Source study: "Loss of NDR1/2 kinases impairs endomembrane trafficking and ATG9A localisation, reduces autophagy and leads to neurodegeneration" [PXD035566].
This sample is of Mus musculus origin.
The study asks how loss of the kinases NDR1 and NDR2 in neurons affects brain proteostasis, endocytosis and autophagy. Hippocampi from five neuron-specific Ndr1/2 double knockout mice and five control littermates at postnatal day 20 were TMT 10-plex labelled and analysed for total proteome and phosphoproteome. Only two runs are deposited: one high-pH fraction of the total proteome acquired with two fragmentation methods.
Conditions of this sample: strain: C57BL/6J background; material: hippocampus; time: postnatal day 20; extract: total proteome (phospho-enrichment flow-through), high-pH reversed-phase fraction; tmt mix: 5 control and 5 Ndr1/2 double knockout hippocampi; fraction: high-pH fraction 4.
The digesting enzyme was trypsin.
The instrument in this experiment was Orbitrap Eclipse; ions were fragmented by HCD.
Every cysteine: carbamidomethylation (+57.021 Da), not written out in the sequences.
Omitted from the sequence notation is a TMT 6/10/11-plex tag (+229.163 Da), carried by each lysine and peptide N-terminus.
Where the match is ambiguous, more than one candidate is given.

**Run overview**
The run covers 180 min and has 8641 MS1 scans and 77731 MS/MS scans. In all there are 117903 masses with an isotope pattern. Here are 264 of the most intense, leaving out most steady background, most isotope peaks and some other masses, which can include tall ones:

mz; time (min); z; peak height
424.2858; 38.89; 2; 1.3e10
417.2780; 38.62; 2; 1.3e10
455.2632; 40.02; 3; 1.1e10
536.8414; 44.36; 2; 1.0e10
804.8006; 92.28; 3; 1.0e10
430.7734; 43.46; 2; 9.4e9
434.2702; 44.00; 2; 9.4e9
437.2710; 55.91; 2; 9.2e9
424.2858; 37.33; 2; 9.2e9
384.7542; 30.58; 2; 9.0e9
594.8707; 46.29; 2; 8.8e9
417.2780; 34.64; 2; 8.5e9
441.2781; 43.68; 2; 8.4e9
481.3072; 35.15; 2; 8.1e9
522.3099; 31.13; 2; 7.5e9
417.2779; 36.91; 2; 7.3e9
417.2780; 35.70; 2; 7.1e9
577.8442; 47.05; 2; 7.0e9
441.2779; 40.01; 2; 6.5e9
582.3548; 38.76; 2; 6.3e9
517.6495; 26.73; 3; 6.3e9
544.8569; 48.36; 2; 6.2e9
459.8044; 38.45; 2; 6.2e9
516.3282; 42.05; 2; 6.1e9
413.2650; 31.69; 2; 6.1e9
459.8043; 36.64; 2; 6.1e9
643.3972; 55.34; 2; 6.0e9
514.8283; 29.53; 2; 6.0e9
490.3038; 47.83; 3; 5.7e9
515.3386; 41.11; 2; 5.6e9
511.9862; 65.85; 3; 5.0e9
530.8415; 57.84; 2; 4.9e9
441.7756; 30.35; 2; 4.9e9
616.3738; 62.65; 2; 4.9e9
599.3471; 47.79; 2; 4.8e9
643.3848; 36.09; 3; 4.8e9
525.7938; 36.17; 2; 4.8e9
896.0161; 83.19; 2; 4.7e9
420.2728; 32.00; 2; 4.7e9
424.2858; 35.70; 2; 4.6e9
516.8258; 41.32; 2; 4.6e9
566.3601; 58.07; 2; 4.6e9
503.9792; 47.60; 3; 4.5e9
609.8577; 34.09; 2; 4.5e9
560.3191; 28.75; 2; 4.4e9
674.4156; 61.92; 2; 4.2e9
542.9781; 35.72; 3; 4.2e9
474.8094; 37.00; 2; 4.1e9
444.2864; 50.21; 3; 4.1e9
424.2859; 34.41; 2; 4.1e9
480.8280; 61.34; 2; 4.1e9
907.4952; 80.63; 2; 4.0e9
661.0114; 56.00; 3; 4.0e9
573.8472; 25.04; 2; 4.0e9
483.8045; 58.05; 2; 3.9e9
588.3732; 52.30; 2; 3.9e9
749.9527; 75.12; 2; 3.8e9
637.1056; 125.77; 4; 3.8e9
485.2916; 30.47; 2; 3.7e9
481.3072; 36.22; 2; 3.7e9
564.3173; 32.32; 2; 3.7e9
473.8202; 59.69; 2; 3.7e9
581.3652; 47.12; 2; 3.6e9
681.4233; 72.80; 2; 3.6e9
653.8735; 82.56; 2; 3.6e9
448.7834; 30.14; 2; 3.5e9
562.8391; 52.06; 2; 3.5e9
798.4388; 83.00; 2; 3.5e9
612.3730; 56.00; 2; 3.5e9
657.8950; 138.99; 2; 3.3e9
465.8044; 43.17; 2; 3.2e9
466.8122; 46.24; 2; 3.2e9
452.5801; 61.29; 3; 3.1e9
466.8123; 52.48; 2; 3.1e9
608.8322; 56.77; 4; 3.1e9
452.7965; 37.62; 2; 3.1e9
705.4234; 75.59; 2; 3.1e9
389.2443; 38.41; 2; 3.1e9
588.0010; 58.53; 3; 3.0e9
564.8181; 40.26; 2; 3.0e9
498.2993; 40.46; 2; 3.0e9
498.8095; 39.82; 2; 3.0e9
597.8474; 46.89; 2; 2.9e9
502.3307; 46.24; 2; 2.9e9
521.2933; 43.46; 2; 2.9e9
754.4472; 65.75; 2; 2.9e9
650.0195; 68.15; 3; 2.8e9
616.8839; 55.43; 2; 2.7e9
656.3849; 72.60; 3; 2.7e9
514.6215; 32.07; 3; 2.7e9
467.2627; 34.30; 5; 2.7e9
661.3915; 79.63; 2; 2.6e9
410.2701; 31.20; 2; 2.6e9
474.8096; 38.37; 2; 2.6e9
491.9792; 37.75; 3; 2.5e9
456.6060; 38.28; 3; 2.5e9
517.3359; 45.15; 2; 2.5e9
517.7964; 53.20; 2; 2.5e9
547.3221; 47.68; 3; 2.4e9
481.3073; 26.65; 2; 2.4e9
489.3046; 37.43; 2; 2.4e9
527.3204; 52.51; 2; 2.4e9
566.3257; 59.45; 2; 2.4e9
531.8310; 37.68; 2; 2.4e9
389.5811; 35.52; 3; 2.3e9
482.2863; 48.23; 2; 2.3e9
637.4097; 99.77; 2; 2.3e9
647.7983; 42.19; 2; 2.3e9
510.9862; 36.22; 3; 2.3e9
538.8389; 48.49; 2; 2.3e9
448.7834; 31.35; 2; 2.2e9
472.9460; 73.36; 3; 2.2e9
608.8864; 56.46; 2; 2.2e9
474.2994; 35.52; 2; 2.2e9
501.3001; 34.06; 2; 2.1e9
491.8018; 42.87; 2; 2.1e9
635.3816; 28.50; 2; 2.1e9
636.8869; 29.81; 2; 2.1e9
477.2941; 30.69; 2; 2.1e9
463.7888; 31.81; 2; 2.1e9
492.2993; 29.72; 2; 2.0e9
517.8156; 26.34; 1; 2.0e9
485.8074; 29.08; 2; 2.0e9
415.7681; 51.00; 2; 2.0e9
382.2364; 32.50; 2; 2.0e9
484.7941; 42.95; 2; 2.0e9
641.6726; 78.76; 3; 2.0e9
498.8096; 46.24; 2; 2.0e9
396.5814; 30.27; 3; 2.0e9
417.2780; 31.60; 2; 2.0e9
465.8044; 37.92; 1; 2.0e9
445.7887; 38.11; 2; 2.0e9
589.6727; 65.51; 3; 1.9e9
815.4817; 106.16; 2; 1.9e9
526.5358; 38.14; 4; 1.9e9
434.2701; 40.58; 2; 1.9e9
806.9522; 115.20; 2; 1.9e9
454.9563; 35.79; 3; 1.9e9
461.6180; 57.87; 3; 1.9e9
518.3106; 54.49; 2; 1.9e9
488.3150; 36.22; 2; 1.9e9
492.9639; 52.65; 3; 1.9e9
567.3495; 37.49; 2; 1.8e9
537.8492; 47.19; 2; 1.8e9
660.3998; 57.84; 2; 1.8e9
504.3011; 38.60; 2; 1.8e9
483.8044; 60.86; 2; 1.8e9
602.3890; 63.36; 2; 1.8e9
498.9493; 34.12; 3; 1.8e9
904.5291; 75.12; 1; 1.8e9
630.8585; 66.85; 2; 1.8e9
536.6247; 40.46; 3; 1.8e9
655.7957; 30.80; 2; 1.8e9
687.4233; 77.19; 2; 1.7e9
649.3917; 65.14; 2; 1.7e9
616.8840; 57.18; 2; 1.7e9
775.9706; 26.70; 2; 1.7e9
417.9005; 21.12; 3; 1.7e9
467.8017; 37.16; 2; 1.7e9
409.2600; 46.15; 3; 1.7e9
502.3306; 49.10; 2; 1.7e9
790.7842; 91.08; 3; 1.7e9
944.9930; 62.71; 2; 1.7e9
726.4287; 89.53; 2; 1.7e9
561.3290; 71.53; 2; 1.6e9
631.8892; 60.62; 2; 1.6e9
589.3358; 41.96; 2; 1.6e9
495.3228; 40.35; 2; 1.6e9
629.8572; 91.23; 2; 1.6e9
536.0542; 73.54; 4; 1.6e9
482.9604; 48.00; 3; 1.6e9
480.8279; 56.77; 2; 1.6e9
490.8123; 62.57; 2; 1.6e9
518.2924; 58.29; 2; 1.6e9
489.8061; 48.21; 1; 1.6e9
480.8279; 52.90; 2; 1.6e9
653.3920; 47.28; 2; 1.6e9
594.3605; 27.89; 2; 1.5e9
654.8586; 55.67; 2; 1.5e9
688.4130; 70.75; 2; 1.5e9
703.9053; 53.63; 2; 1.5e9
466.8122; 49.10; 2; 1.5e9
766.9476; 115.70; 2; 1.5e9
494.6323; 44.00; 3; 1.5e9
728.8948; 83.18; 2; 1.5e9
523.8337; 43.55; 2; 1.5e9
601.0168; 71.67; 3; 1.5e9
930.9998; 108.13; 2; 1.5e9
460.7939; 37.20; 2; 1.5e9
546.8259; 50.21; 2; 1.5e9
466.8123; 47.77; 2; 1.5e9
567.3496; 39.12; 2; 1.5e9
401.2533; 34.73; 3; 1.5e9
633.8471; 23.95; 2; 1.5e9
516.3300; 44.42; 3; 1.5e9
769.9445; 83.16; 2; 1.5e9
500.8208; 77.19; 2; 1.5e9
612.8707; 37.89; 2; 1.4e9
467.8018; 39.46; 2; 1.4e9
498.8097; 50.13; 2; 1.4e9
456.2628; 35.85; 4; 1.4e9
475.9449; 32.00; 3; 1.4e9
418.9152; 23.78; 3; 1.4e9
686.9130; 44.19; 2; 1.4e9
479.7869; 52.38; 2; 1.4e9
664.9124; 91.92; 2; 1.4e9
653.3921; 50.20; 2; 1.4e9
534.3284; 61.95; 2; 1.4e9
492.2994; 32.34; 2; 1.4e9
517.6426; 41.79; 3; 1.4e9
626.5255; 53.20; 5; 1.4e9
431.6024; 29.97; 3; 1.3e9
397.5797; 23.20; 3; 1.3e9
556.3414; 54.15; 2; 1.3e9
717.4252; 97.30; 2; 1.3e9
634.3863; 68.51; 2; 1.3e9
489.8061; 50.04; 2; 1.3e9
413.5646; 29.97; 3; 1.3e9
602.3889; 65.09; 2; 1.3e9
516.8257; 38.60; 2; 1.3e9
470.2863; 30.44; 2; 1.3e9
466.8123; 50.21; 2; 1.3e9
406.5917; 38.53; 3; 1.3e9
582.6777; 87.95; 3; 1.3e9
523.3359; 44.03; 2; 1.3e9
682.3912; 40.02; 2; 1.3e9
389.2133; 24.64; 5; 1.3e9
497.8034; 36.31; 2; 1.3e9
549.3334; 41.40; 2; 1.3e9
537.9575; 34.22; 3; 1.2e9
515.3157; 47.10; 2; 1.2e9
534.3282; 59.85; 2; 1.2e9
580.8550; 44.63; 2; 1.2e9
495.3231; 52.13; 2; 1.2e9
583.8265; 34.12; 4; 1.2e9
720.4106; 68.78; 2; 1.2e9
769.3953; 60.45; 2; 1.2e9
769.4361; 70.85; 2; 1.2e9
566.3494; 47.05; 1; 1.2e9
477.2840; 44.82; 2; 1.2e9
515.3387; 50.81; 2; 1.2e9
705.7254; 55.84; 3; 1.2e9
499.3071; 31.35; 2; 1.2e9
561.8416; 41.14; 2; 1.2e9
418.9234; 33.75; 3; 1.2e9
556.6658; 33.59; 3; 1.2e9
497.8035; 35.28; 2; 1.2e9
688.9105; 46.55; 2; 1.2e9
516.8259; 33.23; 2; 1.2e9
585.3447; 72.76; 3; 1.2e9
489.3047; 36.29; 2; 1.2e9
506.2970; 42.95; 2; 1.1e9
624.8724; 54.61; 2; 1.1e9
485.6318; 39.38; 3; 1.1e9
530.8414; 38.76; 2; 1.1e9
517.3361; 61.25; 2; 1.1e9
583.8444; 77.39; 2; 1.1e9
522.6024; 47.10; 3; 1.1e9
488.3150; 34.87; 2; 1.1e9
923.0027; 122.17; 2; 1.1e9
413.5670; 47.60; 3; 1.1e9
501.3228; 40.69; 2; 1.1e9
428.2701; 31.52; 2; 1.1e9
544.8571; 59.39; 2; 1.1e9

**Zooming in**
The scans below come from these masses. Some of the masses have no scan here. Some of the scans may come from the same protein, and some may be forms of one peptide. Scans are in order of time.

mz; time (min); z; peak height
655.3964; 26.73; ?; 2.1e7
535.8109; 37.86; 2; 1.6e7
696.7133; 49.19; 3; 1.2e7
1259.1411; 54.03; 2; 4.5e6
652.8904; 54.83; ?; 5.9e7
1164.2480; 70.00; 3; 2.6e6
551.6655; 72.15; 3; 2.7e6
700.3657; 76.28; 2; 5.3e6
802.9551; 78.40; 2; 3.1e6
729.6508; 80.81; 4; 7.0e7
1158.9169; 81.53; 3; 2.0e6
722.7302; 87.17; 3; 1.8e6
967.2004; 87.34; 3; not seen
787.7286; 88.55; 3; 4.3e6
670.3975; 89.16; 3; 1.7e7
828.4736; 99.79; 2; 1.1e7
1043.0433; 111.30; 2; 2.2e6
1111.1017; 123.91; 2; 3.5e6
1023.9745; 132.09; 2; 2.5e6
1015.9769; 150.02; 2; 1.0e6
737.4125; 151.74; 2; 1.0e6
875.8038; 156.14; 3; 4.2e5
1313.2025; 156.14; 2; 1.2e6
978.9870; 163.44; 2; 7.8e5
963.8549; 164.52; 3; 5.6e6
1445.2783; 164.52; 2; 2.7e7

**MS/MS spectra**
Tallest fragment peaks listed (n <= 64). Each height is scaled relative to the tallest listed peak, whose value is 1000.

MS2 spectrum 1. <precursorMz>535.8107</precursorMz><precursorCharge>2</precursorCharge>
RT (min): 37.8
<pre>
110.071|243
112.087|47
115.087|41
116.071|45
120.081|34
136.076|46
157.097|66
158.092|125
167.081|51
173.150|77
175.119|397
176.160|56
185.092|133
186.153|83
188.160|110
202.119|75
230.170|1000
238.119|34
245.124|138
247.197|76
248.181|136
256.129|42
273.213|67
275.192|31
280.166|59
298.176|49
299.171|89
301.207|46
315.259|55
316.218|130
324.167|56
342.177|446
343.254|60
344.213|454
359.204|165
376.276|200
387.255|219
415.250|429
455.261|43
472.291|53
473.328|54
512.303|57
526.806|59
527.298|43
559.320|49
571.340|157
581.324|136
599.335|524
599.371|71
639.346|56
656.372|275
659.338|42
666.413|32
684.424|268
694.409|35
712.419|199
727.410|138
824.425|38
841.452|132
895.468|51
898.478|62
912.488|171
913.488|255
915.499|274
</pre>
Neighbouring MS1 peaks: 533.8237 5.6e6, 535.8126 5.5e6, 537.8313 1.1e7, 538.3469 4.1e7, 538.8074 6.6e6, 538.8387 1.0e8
Proposed sequence: NAPSLPSR (secure)
Assignments: 112.087 immonium R-NH3 | 157.097 internal PS-CO | 158.092 y1-NH3+ | 167.081 internal PS-H2O | 175.119 y1+ | 185.092 internal PS | 230.170 cleaved tag | 238.119 internal APS-H2O | 245.124 y2-NH3+ | 256.129 internal APS | 280.166 y5++ | 298.176 internal PSL | 316.218 a1+ | 342.177 y3-NH3+ | 344.213 b1+ | 359.204 y3+ | 387.255 a2+ | 415.250 b2+ | 455.261 y4-NH3+ | 472.291 y4+ | 512.303 b3+ | 526.806 precursor-H2O++ | 527.298 precursor-NH3++ | 559.320 y5+ | 571.340 a4+ | 581.324 b4-H2O+ | 599.335 b4+ | 639.346 y6-NH3+ | 656.372 y6+ | 684.424 a5+ | 694.409 b5-H2O+ | 712.419 b5+ | 727.410 y7+

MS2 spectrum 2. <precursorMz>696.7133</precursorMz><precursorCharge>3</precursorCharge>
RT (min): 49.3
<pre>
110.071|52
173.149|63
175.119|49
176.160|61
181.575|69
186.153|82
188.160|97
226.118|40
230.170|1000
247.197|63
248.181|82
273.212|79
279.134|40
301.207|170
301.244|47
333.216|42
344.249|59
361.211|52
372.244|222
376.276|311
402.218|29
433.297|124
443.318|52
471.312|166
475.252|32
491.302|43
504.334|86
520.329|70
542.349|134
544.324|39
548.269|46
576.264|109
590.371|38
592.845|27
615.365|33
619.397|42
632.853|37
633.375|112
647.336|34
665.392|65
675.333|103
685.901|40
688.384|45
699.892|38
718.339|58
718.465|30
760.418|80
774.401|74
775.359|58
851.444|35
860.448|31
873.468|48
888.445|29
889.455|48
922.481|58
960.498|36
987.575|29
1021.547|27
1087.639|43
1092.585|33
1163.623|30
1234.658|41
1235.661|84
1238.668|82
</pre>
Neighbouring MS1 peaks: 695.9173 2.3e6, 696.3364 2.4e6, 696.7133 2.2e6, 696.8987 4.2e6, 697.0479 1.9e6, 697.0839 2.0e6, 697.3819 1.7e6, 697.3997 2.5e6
Proposed sequence: MNQDGLTPQQRVDK (probable)
Assignments: 230.170 cleaved tag | 333.216 a1+ | 361.211 b1+ | 376.276 y1+ | 475.252 b2+ | 491.302 y2+ | 590.371 y3+ | 685.901 y10++ | 718.339 b4+ | 775.359 b5+ | 860.448 a6+ | 888.445 b6+
Looks chimeric with: GCEVVVSGK, charge 2, m/z 696.90; its peaks: 433.297 y2+ | 520.329 y3+ | 576.264 b3+ | 619.397 y4+ | 675.333 b4+ | 718.465 y5+ | 774.401 b5+ | 873.468 b6+ | 960.498 b7+

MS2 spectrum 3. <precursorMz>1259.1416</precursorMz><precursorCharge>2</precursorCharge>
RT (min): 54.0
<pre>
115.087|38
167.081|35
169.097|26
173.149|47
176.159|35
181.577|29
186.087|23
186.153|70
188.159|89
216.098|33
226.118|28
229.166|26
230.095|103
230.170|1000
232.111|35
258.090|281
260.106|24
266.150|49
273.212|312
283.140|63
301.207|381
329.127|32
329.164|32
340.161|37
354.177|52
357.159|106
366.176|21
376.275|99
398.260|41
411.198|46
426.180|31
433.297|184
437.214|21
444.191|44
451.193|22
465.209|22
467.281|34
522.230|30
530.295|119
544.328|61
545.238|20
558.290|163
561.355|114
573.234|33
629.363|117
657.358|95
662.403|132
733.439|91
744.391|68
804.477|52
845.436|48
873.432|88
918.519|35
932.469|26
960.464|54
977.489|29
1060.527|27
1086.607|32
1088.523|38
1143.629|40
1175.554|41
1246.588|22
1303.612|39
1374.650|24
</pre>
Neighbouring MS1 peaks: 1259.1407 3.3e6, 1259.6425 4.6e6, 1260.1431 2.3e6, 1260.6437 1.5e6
Proposed sequence: APCVSESQSAGAGPANAATQGK (secure)
Assignments: 169.097 internal PA | 186.087 internal AN | 216.098 internal SQ | 226.118 internal AGP | 230.095 internal PC-CO | 230.170 cleaved tag | 232.111 internal CV-CO | 258.090 internal PC | 260.106 internal CV | 273.212 a1+ | 283.140 internal PAN | 301.207 b1+ | 340.161 internal GPAN | 354.177 internal PANA | 357.159 internal PCV | 376.275 y1+ | 398.260 b2+ | 433.297 y2+ | 444.191 internal PCVS | 530.295 a3+ | 544.328 y3-NH3+ | 558.290 b3+ | 561.355 y3+ | 573.234 internal PCVSE | 629.363 a4+ | 657.358 b4+ | 662.403 y4+ | 733.439 y5+ | 744.391 b5+ | 804.477 y6+ | 845.436 a6+ | 873.432 b6+ | 918.519 y7+ | 932.469 a7+ | 960.464 b7+ | 1060.527 a8+ | 1086.607 y9+ | 1088.523 b8+ | 1143.629 y10+ | 1175.554 b9+ | 1246.588 b10+ | 1303.612 b11+ | 1374.650 b12+

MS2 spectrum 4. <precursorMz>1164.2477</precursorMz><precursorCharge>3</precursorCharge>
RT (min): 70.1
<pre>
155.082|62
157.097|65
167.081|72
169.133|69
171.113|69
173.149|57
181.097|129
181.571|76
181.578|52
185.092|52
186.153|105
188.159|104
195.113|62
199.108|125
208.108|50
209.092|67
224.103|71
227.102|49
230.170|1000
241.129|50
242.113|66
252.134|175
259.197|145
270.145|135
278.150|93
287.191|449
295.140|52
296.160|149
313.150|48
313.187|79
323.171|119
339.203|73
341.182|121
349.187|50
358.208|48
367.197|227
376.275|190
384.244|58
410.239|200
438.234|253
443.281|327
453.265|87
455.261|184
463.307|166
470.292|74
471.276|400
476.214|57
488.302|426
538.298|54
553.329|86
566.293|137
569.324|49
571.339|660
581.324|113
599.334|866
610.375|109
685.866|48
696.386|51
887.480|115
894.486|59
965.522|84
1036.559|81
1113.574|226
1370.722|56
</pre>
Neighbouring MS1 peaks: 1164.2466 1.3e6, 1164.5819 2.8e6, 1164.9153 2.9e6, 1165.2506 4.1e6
Proposed sequence: GPSQPPTAAQPSGPVNM(ox)EETRPEGGYFSK (secure)
Assignments: 224.103 internal PSG-H2O | 230.170 cleaved tag | 242.113 internal PSG | 252.134 internal PTA-H2O | 259.197 a1+ | 270.145 internal PTA | 278.150 internal PPT-H2O | 287.191 b1+ | 295.140 internal PSQ-H2O | 296.160 internal PPT | 313.150 internal PSQ | 323.171 internal QPP | 341.182 internal PTAA | 367.197 internal PPTA | 376.275 y1+ | 384.244 b2+ | 438.234 internal PPTAA | 443.281 a3+ | 453.265 b3-H2O+ | 463.307 y2+ | 471.276 b3+ | 566.293 internal PPTAAQ | 571.339 a4+ | 581.324 b4-H2O+ | 599.334 b4+ | 610.375 y3+ | 685.866 y10++ | 696.386 b5+ | 887.480 y6+ | 894.486 b7+ | 965.522 b8+ | 1036.559 b9+ | 1113.574 y8+ | 1370.722 y10+

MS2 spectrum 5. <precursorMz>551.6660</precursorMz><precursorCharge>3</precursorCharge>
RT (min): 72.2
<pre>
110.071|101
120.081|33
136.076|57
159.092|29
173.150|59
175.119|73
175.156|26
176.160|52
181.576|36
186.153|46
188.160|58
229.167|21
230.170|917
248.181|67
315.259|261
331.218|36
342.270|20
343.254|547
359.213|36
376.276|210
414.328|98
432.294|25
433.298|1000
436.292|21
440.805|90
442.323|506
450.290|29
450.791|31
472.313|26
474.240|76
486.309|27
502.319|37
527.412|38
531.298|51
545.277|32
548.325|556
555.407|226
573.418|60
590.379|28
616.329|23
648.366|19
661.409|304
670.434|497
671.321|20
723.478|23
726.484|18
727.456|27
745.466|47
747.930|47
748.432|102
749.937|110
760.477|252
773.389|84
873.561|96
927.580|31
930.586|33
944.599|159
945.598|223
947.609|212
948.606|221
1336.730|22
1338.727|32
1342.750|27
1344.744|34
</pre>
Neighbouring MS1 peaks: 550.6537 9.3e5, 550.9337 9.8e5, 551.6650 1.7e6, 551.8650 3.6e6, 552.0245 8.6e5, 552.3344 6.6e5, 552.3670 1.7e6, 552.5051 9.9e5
Proposed sequence: EDALDFKK (probable)
Assignments: 120.081 immonium F | 230.170 cleaved tag | 331.218 a1+ | 359.213 b1+ | 376.276 y1+ | 432.294 y3-NH3++ | 440.805 y3++ | 474.240 b2+ | 545.277 b3+ | 590.379 y6++ | 773.389 b5+

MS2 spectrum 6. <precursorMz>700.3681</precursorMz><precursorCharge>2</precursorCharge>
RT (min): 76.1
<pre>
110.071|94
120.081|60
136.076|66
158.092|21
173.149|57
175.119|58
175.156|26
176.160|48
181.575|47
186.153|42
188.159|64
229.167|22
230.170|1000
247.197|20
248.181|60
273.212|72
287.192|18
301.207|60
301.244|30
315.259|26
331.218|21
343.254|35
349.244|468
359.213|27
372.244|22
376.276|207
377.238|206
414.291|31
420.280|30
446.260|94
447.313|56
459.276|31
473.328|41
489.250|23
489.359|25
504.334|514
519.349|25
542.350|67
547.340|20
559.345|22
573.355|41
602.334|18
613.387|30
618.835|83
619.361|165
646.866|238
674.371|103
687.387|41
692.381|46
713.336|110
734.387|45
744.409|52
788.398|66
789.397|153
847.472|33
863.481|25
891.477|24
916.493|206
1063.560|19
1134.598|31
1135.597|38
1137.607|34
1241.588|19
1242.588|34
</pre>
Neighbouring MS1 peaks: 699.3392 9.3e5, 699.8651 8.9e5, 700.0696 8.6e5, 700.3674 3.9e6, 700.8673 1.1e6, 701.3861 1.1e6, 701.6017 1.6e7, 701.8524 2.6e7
Proposed sequence: AASLDGFYNGR (favoured)
Assignments: 120.081 immonium F | 136.076 immonium Y | 158.092 y1-NH3+ | 175.119 y1+ | 230.170 cleaved tag | 273.212 a1+ | 301.207 b1+ | 372.244 b2+ | 459.276 b3+ | 687.387 b5+ | 713.336 y6+ | 744.409 b6+ | 863.481 a7+ | 891.477 b7+

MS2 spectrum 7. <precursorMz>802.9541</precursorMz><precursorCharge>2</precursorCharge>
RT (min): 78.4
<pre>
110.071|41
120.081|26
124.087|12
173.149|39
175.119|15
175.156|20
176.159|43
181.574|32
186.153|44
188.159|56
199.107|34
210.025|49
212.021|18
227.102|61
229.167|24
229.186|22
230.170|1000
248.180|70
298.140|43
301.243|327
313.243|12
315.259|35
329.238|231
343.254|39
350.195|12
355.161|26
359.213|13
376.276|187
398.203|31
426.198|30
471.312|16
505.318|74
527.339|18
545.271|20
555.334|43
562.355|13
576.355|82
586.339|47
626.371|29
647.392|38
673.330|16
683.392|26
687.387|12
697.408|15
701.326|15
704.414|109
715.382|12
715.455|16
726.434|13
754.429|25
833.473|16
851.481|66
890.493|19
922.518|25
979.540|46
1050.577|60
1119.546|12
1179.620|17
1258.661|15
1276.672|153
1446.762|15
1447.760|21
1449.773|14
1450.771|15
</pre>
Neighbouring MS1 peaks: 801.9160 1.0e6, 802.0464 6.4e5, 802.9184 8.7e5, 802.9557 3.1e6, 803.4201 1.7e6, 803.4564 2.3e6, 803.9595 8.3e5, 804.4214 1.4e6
Proposed sequence: VPEAGAFGAAEK (secure)
Assignments: 120.081 immonium F | 199.107 internal PE-CO | 227.102 internal PE | 230.170 cleaved tag | 298.140 internal PEA | 301.243 a1+ | 329.238 b1+ | 355.161 internal PEAG | 376.276 y1+ | 426.198 internal PEAGA | 505.318 y2+ | 527.339 a3+ | 555.334 b3+ | 576.355 y3+ | 626.371 b4+ | 647.392 y4+ | 683.392 b5+ | 687.387 y5-NH3+ | 704.414 y5+ | 726.434 a6+ | 754.429 b6+ | 833.473 y6-H2O+ | 851.481 y6+ | 922.518 y7+ | 979.540 y8+ | 1050.577 y9+ | 1179.620 y10+ | 1258.661 y11-H2O+ | 1276.672 y11+

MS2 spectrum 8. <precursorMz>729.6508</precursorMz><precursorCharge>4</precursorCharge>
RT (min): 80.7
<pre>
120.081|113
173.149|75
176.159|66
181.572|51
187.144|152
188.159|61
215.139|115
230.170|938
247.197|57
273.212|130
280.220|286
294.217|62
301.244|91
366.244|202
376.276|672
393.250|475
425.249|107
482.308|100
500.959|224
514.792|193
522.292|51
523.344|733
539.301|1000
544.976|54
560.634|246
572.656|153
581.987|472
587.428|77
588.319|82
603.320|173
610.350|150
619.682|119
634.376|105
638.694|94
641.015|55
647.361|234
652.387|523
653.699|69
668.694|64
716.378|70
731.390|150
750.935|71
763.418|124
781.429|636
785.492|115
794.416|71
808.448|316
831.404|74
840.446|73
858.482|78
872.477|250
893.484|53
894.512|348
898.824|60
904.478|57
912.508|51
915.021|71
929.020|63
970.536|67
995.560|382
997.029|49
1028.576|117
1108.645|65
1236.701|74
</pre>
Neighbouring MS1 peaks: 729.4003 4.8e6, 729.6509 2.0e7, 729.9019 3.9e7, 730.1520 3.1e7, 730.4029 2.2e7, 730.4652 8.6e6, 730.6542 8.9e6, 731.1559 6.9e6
Proposed sequence: KM(ox)DQDKDDQITLEEFK (secure)
Assignments: 120.081 immonium F | 187.144 internal IT-CO | 215.139 internal IT | 230.170 cleaved tag | 294.217 b1++ | 376.276 y1+ | 425.249 b3++ | 522.292 b7+++ | 523.344 y2+ | 560.634 b8+++ | 587.428 b1+ | 588.319 internal DKD | 603.320 b9+++ | 634.376 y3-H2O+ | 641.015 b10+++ | 652.387 y3+ | 716.378 internal DQDK | 763.418 y4-H2O+ | 781.429 y4+ | 785.492 b3-CH4SO+ | 840.446 b8++ | 894.512 y5+ | 904.478 b9++ | 912.508 y11++ | 995.560 y6+ | 1028.576 b5-CH4SO+ | 1108.645 y7+ | 1236.701 y8+

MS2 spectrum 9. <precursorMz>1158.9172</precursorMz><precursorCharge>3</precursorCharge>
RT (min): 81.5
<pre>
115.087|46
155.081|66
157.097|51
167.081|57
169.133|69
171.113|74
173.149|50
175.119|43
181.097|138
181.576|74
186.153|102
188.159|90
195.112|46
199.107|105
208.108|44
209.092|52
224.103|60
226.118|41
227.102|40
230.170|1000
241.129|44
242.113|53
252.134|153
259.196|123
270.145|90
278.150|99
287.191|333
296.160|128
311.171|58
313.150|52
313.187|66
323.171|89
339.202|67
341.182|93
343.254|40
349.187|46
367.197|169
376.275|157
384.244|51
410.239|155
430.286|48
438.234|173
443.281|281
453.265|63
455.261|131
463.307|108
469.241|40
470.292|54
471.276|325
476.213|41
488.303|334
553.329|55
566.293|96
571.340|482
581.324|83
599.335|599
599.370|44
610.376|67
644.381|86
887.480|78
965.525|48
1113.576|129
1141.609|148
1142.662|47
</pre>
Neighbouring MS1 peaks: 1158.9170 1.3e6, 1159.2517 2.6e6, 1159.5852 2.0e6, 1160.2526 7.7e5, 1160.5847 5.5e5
Against scan 4, the neutral mass is about 15.99 Da lighter. Shared peaks include scan 4's b3+, b4+, b8+, y1+, y2+, y3+, y6+ and y8+.
Proposed sequence: GPSQPPTAAQPSGPVNMEETRPEGGYFSK (probable)
Assignments: 224.103 internal PSG-H2O | 230.170 cleaved tag | 242.113 internal PSG | 252.134 internal PTA-H2O | 259.196 a1+ | 270.145 internal PTA | 278.150 internal PPT-H2O | 287.191 b1+ | 296.160 internal PPT | 311.171 internal PVN | 313.150 internal PSQ | 323.171 internal QPP | 341.182 internal PTAA | 367.197 internal PPTA | 376.275 y1+ | 384.244 b2+ | 438.234 internal PPTAA | 443.281 a3+ | 453.265 b3-H2O+ | 463.307 y2+ | 469.241 internal PTAAQ | 471.276 b3+ | 566.293 internal PPTAAQ | 571.340 a4+ | 581.324 b4-H2O+ | 599.335 b4+ | 610.376 y3+ | 887.480 y6+ | 965.525 b8+ | 1113.576 y8+

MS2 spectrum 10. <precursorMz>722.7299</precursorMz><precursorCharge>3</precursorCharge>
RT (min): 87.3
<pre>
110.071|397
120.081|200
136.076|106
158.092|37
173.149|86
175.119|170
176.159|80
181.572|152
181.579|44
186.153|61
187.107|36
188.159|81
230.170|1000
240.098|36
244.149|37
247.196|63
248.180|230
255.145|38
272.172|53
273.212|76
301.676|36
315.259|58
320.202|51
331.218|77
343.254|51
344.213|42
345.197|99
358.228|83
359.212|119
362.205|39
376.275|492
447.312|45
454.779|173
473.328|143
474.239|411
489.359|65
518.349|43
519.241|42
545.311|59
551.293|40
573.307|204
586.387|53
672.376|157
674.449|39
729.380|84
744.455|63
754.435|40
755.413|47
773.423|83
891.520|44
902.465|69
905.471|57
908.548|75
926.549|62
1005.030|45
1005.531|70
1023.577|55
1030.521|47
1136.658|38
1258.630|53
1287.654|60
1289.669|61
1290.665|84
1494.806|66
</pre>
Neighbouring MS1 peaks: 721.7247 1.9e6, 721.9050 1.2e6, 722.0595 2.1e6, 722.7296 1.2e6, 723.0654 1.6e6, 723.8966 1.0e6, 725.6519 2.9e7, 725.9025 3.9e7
Proposed sequence: EDVVTEQIDFSAARK (secure)
Assignments: 120.081 immonium F | 230.170 cleaved tag | 331.218 a1+ | 359.212 b1+ | 376.275 y1+ | 454.779 y6++ | 474.239 b2+ | 545.311 a3+ | 573.307 b3+ | 586.387 y3-NH3+ | 672.376 b4+ | 674.449 y4+ | 744.455 y5-NH3+ | 755.413 b5-H2O+ | 773.423 b5+ | 891.520 y6-NH3+ | 902.465 b6+ | 908.548 y6+ | 1023.577 y7+ | 1030.521 b7+ | 1136.658 y8+ | 1258.630 b9+ | 1494.806 y11+

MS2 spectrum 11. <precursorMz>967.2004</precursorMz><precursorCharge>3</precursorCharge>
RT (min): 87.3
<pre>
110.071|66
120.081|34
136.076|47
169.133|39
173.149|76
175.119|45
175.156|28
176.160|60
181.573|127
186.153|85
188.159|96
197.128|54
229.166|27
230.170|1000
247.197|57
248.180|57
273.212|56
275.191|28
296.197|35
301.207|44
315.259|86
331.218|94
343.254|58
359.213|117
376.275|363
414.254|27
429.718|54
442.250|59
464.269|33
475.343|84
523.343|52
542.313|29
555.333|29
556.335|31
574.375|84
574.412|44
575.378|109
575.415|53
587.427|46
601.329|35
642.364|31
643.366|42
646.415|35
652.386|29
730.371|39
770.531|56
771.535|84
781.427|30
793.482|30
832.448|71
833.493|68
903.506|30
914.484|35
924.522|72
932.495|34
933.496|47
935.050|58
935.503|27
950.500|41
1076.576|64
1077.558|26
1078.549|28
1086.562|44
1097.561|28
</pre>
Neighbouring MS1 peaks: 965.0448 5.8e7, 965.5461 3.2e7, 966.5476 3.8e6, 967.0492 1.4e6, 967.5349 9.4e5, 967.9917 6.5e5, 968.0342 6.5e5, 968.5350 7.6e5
Compared with scan 8, this peptide measures about 15.99 Da lighter. Shared peaks include scan 8's b1+, y1+, y2+, y3+ and y4+. Moved by the same mass, divided by the ion's charge: scan 8's b8++ to 832.448.
Proposed sequence: KMDQDKDDQITLEEFK (secure)
Assignments: 120.081 immonium F | 230.170 cleaved tag | 376.275 y1+ | 523.343 y2+ | 587.427 b1+ | 652.386 y3+ | 781.427 y4+ | 832.448 b8++ | 833.493 b3+ | 903.506 y11-H2O++ | 1076.576 b5+

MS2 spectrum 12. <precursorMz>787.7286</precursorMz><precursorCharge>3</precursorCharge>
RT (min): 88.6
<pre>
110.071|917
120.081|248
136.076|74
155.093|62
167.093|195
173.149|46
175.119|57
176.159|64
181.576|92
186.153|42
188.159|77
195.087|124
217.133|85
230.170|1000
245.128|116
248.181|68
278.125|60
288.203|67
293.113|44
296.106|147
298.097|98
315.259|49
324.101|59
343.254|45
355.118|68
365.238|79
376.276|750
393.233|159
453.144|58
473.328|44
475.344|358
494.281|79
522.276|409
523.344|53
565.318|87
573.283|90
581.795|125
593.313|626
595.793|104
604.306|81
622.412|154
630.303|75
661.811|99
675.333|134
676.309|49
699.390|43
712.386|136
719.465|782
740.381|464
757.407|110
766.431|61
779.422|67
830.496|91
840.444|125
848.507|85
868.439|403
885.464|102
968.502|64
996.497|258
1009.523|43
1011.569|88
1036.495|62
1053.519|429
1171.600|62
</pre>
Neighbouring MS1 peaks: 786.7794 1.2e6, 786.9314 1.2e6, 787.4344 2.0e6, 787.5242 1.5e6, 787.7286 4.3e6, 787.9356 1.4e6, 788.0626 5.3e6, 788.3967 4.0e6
Proposed sequence: YEAFQQGHCYEPFVK (secure)
Assignments: 110.071 immonium H | 120.081 immonium F | 136.076 immonium Y | 167.093 internal GH-CO | 195.087 internal GH | 217.133 internal PF-CO | 230.170 cleaved tag | 245.128 internal PF | 293.113 internal YE | 296.106 internal CY-CO | 298.097 internal HC | 324.101 internal CY | 355.118 internal GHC | 365.238 a1+ | 376.276 y1+ | 393.233 b1+ | 453.144 internal CYE | 475.344 y2+ | 494.281 a2+ | 522.276 b2+ | 565.318 a3+ | 593.313 b3+ | 595.793 b8++ | 622.412 y3+ | 712.386 a4+ | 719.465 y4+ | 740.381 b4+ | 830.496 y5-H2O+ | 840.444 a5+ | 848.507 y5+ | 868.439 b5+ | 968.502 a6+ | 996.497 b6+ | 1011.569 y6+ | 1036.495 b7-NH3+ | 1053.519 b7+ | 1171.600 y7+

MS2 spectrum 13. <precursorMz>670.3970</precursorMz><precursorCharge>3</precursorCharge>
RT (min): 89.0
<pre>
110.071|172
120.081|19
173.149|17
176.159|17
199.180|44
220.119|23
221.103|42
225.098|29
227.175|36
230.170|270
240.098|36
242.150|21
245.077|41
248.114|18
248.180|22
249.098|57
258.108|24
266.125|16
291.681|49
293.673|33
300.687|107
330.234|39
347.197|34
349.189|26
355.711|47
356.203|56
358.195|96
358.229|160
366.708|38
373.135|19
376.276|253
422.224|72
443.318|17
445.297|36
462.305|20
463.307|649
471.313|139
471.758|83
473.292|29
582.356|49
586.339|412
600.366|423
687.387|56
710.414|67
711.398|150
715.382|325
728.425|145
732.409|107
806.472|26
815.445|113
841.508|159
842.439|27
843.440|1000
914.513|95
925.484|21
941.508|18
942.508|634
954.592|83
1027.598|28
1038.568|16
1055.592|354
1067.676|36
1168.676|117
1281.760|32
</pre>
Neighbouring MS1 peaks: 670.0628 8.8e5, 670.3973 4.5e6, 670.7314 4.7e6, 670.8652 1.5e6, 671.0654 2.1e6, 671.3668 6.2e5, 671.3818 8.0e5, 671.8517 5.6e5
Proposed sequence: QLDEQVLLLQHSK (secure)
Assignments: 110.071 immonium H | 199.180 internal LL-CO | 225.098 internal HS | 227.175 internal LL | 230.170 cleaved tag | 240.098 internal EQ-H2O | 242.150 internal LQ | 245.077 internal DE | 258.108 internal EQ | 266.125 internal QH | 291.681 y3-H2O++ | 300.687 y3++ | 330.234 a1+ | 355.711 y4-H2O++ | 356.203 y4-NH3++ | 358.229 b1+ | 373.135 internal DEQ | 376.276 y1+ | 443.318 a2+ | 445.297 y2-H2O+ | 463.307 y2+ | 471.313 b2+ | 582.356 y3-H2O+ | 586.339 b3+ | 600.366 y3+ | 687.387 a4+ | 710.414 y4-H2O+ | 711.398 y4-NH3+ | 715.382 b4+ | 728.425 y4+ | 815.445 a5+ | 841.508 y5+ | 843.440 b5+ | 914.513 a6+ | 925.484 b6-NH3+ | 942.508 b6+ | 954.592 y6+ | 1027.598 a7+ | 1038.568 b7-NH3+ | 1055.592 b7+ | 1067.676 y7+ | 1168.676 b8+ | 1281.760 b9+

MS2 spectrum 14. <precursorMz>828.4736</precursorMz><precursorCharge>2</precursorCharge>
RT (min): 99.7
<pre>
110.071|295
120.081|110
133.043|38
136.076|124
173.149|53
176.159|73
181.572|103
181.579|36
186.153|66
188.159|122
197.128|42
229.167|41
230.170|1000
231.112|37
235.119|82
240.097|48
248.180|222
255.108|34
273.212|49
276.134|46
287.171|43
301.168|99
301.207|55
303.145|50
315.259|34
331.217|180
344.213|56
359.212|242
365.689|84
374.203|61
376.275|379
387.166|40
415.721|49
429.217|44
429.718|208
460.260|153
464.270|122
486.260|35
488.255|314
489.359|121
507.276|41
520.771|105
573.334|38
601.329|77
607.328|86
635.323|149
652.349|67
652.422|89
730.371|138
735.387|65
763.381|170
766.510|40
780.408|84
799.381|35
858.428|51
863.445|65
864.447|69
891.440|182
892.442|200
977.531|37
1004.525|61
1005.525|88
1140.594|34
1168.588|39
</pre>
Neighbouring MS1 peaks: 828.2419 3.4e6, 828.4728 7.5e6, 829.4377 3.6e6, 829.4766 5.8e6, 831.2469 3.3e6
Proposed sequence: EEFQQLYIK (secure)
Assignments: 120.081 immonium F | 136.076 immonium Y | 230.170 cleaved tag | 331.217 a1+ | 359.212 b1+ | 376.275 y1+ | 460.260 a2+ | 488.255 b2+ | 489.359 y2+ | 607.328 a3+ | 635.323 b3+ | 652.422 y3+ | 735.387 a4+ | 763.381 b4+ | 863.445 a5+ | 864.447 a5+ isotope | 891.440 b5+ | 892.442 b5+ isotope | 1004.525 b6+

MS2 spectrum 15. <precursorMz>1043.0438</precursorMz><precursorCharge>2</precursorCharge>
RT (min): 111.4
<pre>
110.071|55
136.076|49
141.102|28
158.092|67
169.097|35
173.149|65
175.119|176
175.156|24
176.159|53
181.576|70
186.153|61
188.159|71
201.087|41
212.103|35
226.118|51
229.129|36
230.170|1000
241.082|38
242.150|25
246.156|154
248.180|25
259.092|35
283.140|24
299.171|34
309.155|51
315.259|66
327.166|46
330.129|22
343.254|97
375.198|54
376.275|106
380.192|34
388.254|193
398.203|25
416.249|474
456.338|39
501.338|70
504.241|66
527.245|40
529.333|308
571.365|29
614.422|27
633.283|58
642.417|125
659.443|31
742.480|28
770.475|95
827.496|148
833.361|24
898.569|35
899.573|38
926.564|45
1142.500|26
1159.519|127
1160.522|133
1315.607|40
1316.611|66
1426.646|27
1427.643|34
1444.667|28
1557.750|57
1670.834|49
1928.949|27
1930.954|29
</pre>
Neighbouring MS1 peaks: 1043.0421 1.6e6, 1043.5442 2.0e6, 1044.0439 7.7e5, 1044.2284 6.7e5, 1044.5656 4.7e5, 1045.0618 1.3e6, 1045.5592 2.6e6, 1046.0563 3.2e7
Proposed sequence: WLLQGVPAGTAEEEEAR (secure)
Assignments: 141.102 internal PA-CO | 158.092 y1-NH3+ | 169.097 internal PA | 175.119 y1+ | 201.087 internal AE | 226.118 internal PAG | 229.129 y2-NH3+ | 230.170 cleaved tag | 241.082 internal EE-H2O | 242.150 internal LQ | 246.156 y2+ | 259.092 internal EE | 299.171 internal LQG | 327.166 internal PAGT | 330.129 internal AEE | 375.198 y3+ | 388.254 a1+ | 398.203 internal PAGTA | 416.249 b1+ | 501.338 a2+ | 504.241 y4+ | 527.245 internal PAGTAE | 529.333 b2+ | 614.422 a3+ | 633.283 y5+ | 642.417 b3+ | 742.480 a4+ | 770.475 b4+ | 827.496 b5+ | 833.361 y7+ | 898.569 a6+ | 899.573 a6+ isotope | 926.564 b6+ | 1142.500 y11-NH3+ | 1159.519 y11+ | 1160.522 y11+ isotope | 1315.607 y13+ | 1426.646 y14-NH3+ | 1427.643 y14-NH3+ isotope

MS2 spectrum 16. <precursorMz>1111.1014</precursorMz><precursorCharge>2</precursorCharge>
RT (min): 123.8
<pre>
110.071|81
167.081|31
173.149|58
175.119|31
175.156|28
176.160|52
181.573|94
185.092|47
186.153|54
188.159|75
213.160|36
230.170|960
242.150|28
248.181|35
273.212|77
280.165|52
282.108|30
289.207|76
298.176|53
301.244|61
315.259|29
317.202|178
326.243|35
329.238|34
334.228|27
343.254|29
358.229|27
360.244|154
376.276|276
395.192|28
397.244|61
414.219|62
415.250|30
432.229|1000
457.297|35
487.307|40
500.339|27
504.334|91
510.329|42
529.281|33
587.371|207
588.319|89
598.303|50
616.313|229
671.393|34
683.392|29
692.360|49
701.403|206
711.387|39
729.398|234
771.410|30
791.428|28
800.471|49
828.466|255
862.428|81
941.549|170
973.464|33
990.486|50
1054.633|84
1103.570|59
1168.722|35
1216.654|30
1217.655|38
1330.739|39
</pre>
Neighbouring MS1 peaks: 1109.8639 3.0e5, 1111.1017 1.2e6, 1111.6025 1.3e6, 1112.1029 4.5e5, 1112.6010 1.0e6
Proposed sequence: SDPSIVLLLQCDM(ox)QK (secure)
Assignments: 167.081 internal PS-H2O | 185.092 internal PS | 213.160 internal IV | 230.170 cleaved tag | 242.150 internal LQ | 280.165 internal PSI-H2O | 289.207 a1+ | 298.176 internal PSI | 317.202 b1+ | 326.243 internal IVL | 376.276 y1+ | 397.244 internal PSIV | 414.219 b2-H2O+ | 432.229 b2+ | 487.307 y2-NH3+ | 504.334 y2+ | 510.329 internal PSIVL | 529.281 b3+ | 587.371 y3-CH4SO+ | 588.319 a4+ | 598.303 b4-H2O+ | 616.313 b4+ | 701.403 a5+ | 711.387 b5-H2O+ | 729.398 b5+ | 800.471 a6+ | 828.466 b6+ | 862.428 y5-CH4SO+ | 941.549 b7+ | 990.486 y6-CH4SO+ | 1054.633 b8+ | 1103.570 y7-CH4SO+ | 1216.654 y8-CH4SO+ | 1217.655 y8-CH4SO+ isotope

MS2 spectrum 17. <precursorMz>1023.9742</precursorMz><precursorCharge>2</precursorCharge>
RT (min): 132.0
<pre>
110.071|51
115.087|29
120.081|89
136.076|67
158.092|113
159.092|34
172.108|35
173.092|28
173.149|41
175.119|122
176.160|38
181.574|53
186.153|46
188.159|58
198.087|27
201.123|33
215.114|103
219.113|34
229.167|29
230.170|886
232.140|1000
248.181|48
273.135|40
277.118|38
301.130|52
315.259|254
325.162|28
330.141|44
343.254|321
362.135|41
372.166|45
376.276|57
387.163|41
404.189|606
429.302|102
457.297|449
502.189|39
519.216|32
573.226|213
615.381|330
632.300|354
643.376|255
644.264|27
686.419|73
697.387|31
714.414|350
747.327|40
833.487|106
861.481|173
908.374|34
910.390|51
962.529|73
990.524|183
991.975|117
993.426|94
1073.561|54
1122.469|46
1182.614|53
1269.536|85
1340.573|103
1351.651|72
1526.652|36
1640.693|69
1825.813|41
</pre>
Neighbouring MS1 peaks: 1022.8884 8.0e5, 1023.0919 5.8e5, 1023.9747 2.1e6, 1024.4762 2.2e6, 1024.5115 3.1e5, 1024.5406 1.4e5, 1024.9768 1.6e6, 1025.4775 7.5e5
Proposed sequence: LNWAFEM(ox)YDLDGDGR (secure)
Assignments: 120.081 immonium F | 136.076 immonium Y | 158.092 y1-NH3+ | 159.092 immonium W | 175.119 y1+ | 215.114 y2-NH3+ | 219.113 internal AF | 230.170 cleaved tag | 232.140 y2+ | 273.135 internal NW-CO | 277.118 internal FE | 301.130 internal NW | 315.259 a1+ | 330.141 y3-NH3+ | 343.254 b1+ | 372.166 internal NWA | 387.163 y4-NH3+ | 404.189 y4+ | 429.302 a2+ | 457.297 b2+ | 502.189 y5-NH3+ | 519.216 y5+ | 615.381 a3+ | 632.300 y6+ | 643.376 b3+ | 686.419 a4+ | 697.387 b4-NH3+ | 714.414 b4+ | 747.327 y7+ | 833.487 a5+ | 861.481 b5+ | 910.390 y8+ | 962.529 a6+ | 990.524 b6+ | 991.975 precursor-CH4SO++ | 993.426 y9-CH4SO+ | 1073.561 b7-CH4SO+ | 1122.469 y10-CH4SO+ | 1269.536 y11-CH4SO+ | 1340.573 y12-CH4SO+ | 1351.651 b9-CH4SO+ | 1526.652 y13-CH4SO+ | 1640.693 y14-CH4SO+

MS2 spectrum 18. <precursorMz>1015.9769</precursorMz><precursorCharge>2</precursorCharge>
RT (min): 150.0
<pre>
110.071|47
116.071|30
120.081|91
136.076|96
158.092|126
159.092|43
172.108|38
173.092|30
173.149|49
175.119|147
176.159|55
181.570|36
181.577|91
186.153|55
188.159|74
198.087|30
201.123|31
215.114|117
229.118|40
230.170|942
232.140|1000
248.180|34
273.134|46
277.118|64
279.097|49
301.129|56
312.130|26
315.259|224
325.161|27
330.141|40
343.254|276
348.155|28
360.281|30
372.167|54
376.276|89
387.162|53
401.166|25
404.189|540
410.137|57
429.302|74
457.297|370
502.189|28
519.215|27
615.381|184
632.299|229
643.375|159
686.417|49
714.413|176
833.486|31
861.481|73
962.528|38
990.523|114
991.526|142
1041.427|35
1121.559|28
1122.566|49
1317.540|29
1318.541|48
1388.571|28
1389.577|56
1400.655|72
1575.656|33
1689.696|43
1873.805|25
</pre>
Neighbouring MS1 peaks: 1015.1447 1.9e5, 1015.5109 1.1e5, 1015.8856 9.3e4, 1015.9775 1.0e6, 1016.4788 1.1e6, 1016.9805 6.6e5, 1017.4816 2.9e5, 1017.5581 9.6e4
Compared with scan 17, the neutral mass is about 15.99 Da lighter. Shared peaks include that scan's b4+, b5+, b6+, y1+, y2+, y4+, y5+ and y6+.
Proposed sequence: LNWAFEMYDLDGDGR (secure)
Assignments: 120.081 immonium F | 136.076 immonium Y | 158.092 y1-NH3+ | 159.092 immonium W | 175.119 y1+ | 201.123 internal DL-CO | 215.114 y2-NH3+ | 229.118 internal DL | 230.170 cleaved tag | 232.140 y2+ | 273.134 internal NW-CO | 277.118 internal FE | 279.097 internal YD | 301.129 internal NW | 315.259 a1+ | 330.141 y3-NH3+ | 343.254 b1+ | 348.155 internal AFE | 372.167 internal NWA | 387.162 y4-NH3+ | 401.166 internal DLDG | 404.189 y4+ | 410.137 internal MYD | 429.302 a2+ | 457.297 b2+ | 502.189 y5-NH3+ | 519.215 y5+ | 615.381 a3+ | 632.299 y6+ | 643.375 b3+ | 686.417 a4+ | 714.413 b4+ | 833.486 a5+ | 861.481 b5+ | 962.528 a6+ | 990.523 b6+ | 991.526 b6+ isotope | 1041.427 y9+ | 1121.559 b7+ | 1317.540 y11+ | 1388.571 y12+

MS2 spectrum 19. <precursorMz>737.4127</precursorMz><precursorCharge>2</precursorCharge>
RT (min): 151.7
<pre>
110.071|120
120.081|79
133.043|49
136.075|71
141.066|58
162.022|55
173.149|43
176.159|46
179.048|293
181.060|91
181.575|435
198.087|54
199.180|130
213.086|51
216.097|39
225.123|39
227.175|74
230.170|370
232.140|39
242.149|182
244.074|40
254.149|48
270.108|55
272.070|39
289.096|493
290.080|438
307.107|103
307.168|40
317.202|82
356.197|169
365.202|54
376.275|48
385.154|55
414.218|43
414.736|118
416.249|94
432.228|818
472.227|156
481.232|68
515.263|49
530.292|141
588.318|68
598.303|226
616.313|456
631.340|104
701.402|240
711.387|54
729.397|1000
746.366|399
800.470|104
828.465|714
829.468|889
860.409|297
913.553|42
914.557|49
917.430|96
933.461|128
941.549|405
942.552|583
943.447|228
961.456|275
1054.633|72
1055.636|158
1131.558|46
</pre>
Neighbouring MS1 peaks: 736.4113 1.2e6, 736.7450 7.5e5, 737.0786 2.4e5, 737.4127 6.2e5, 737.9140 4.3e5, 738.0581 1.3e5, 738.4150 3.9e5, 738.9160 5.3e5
Against scan 16, the neutral mass is about 747.38 Da lighter. Recurring here: that scan's b1+, b2+, b4+, b5+, b6+, b7+ and b8+.
Proposed sequence: SDPSIVLLLQC (secure)
Assignments: 133.043 immonium C(cam) | 179.048 y1+ | 230.170 cleaved tag | 289.096 y2-H2O+ | 290.080 y2-NH3+ | 307.107 y2+ | 317.202 b1+ | 414.218 b2-H2O+ | 432.228 b2+ | 515.263 y4-H2O+ | 588.318 a4+ | 598.303 b4-H2O+ | 616.313 b4+ | 701.402 a5+ | 711.387 b5-H2O+ | 729.397 b5+ | 800.470 a6+ | 828.465 b6+ | 913.553 a7+ | 941.549 b7+ | 1054.633 b8+

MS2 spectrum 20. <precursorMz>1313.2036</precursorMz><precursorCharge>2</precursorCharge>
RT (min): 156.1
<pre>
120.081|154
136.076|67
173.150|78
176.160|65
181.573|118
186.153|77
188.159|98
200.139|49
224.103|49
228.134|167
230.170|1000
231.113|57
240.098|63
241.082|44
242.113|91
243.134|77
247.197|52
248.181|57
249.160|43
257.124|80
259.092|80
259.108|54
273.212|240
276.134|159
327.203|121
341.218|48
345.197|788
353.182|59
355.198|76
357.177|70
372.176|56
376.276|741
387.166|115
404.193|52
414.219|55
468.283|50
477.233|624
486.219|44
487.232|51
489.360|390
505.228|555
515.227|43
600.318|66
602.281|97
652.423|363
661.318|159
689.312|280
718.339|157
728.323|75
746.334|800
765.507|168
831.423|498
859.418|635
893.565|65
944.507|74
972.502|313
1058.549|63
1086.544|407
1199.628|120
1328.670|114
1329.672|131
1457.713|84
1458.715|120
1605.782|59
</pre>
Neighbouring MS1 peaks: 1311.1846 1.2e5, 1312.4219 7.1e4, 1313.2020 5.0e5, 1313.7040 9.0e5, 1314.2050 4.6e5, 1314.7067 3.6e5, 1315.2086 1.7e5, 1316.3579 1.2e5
Relative to scan 14, this peptide measures about 969.46 Da heavier. Shared peaks include scan 14's y1+, y2+ and y3+. Shifted by that mass: that scan's b1+ to 1328.670 (b10+ here), b2+ to 1457.713 (b11+ here).
Proposed sequence: DCPSGILNLEEFQQLYIK (secure)
Assignments: 120.081 immonium F | 136.076 immonium Y | 200.139 internal LN-CO | 224.103 internal PSG-H2O | 228.134 internal LN | 230.170 cleaved tag | 241.082 internal EE-H2O | 242.113 internal PSG | 243.134 internal LE | 257.124 internal QQ | 259.092 internal EE | 276.134 internal FQ | 341.218 internal ILN | 345.197 b1+ | 355.198 internal PSGI | 357.177 internal NLE | 372.176 internal LEE | 376.276 y1+ | 404.193 internal FQQ | 468.283 internal PSGIL | 477.233 a2+ | 486.219 internal NLEE | 489.360 y2+ | 505.228 b2+ | 602.281 b3+ | 652.423 y3+ | 661.318 a4+ | 689.312 b4+ | 718.339 a5+ | 728.323 b5-H2O+ | 746.334 b5+ | 765.507 y4+ | 831.423 a6+ | 859.418 b6+ | 893.565 y5+ | 944.507 a7+ | 972.502 b7+ | 1058.549 a8+ | 1086.544 b8+ | 1199.628 b9+ | 1328.670 b10+ | 1329.672 b10+ isotope | 1457.713 b11+ | 1458.715 b11+ isotope

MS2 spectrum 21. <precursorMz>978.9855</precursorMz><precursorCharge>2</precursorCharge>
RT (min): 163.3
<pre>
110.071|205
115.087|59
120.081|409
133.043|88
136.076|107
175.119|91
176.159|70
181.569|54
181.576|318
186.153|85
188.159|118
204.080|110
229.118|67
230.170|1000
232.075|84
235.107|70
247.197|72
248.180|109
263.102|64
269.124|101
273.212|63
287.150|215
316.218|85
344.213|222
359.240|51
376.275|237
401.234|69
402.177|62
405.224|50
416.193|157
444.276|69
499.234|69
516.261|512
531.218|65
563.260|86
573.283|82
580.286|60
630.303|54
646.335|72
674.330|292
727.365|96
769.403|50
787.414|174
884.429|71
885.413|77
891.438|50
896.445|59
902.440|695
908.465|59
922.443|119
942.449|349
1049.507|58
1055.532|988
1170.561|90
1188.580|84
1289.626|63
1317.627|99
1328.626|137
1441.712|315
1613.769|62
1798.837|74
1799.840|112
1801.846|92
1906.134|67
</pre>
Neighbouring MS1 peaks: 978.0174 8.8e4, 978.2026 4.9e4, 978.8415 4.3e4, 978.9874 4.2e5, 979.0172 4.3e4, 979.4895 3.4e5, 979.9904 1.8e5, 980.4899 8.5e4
Proposed sequence: NGDGTIDFREFICAL (secure)
Assignments: 120.081 immonium F | 133.043 immonium C(cam) | 204.080 internal CA-CO | 229.118 internal ID | 230.170 cleaved tag | 232.075 internal CA | 235.107 internal DF-CO | 263.102 internal DF | 316.218 a1+ | 344.213 b1+ | 401.234 b2+ | 499.234 b3-NH3+ | 516.261 b3+ | 573.283 b4+ | 580.286 internal FREF | 646.335 a5+ | 674.330 b5+ | 769.403 b6-H2O+ | 787.414 b6+ | 884.429 b7-H2O+ | 885.413 b7-NH3+ | 891.438 y7-NH3+ | 902.440 b7+ | 908.465 y7+ | 1049.507 b8+ | 1055.532 y8+ | 1170.561 y9+ | 1188.580 b9-NH3+ | 1317.627 b10-NH3+ | 1441.712 y12+ | 1613.769 y14+

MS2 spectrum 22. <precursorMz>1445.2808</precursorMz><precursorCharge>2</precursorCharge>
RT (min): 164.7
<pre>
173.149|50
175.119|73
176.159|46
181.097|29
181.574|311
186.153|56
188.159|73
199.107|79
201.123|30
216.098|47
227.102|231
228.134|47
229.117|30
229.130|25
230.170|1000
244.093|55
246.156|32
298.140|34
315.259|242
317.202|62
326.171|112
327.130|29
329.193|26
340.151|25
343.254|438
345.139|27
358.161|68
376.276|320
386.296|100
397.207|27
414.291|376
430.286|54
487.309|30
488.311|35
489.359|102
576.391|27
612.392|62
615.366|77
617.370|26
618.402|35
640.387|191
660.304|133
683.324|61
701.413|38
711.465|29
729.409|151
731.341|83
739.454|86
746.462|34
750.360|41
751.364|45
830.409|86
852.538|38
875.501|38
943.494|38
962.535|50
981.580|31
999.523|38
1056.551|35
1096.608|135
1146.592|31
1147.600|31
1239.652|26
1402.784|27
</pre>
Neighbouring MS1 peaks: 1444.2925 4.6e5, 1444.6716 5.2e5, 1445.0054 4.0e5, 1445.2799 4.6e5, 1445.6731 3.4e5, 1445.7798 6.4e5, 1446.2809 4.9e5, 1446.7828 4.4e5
Proposed sequence: LAPEVLEDLVQNTEFSEQELK (secure)
Assignments: 230.170 cleaved tag | 298.140 internal APE | 315.259 a1+ | 326.171 internal PEV | 327.130 internal NTE-H2O | 340.151 internal LED-H2O | 343.254 b1+ | 345.139 internal NTE | 358.161 internal LED | 376.276 y1+ | 386.296 a2+ | 397.207 internal APEV | 414.291 b2+ | 489.359 y2+ | 612.392 a4+ | 618.402 y3+ | 640.387 b4+ | 683.324 internal PEVLED | 711.465 a5+ | 739.454 b5+ | 746.462 y4+ | 852.538 b6+ | 875.501 y5+ | 962.535 y6+ | 981.580 b7+ | 1096.608 b8+

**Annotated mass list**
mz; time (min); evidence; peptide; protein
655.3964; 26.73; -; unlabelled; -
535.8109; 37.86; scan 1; NAPSLPSR; Pakap
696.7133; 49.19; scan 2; MNQDGLTPQQRVDK; Hpcal4
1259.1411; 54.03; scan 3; APCVSESQSAGAGPANAATQGK; Pakap
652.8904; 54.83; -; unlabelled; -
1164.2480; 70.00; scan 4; GPSQPPTAAQPSGPVNM(ox)EETRPEGGYFSK; Pakap
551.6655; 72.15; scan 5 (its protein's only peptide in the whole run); EDALDFKK; Cdk13 (rests on one peptide)
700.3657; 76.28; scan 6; AASLDGFYNGR (uncertain); Sez6, if the peptide is right
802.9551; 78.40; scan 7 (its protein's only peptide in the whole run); VPEAGAFGAAEK; Tnip1 (rests on one peptide)
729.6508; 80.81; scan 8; KM(ox)DQDKDDQITLEEFK; Hpcal4
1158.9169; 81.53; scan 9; GPSQPPTAAQPSGPVNMEETRPEGGYFSK; Pakap
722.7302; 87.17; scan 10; EDVVTEQIDFSAARK; Pakap
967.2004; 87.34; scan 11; KMDQDKDDQITLEEFK; Hpcal4
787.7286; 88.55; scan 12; YEAFQQGHCYEPFVK; Sez6
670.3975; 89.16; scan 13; QLDEQVLLLQHSK; Pakap
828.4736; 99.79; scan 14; EEFQQLYIK; Hpcal4
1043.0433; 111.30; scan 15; WLLQGVPAGTAEEEEAR; Pakap
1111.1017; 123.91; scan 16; SDPSIVLLLQCDM(ox)QK; Hpcal4
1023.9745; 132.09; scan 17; LNWAFEM(ox)YDLDGDGR; Hpcal4
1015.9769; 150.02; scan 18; LNWAFEMYDLDGDGR; Hpcal4
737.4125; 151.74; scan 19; SDPSIVLLLQC; Hpcal4 (or a close relative)
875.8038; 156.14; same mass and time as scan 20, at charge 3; DCPSGILNLEEFQQLYIK; Hpcal4
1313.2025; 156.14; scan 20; DCPSGILNLEEFQQLYIK; Hpcal4
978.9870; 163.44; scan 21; NGDGTIDFREFICAL; Hpcal4 (or a close relative)
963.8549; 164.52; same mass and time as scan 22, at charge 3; LAPEVLEDLVQNTEFSEQELK; Hpcal4
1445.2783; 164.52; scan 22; LAPEVLEDLVQNTEFSEQELK; Hpcal4

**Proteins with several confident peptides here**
- Scans 1, 3, 4, 9, 10, 13 and 15: 6 peptides of PALM2-AKAP2 fusion protein (Pakap, O54931). These scans cover residues 30-42, 50-66, 531-545, 610-631, 871-899 and 969-976 of its 1089 residues.
- Scans 2, 8, 11, 14, 16, 17, 18, 19, 20, 21 and 22: 9 peptides of Hippocalcin-like protein 4 (Hpcal4, Q8BGZ1). These scans cover residues 8-28, 37-54, 75-89, 101-115, 140-153, 157-172 and 177-191 of its 191 residues. 2 of the peptides could also come from a close relative.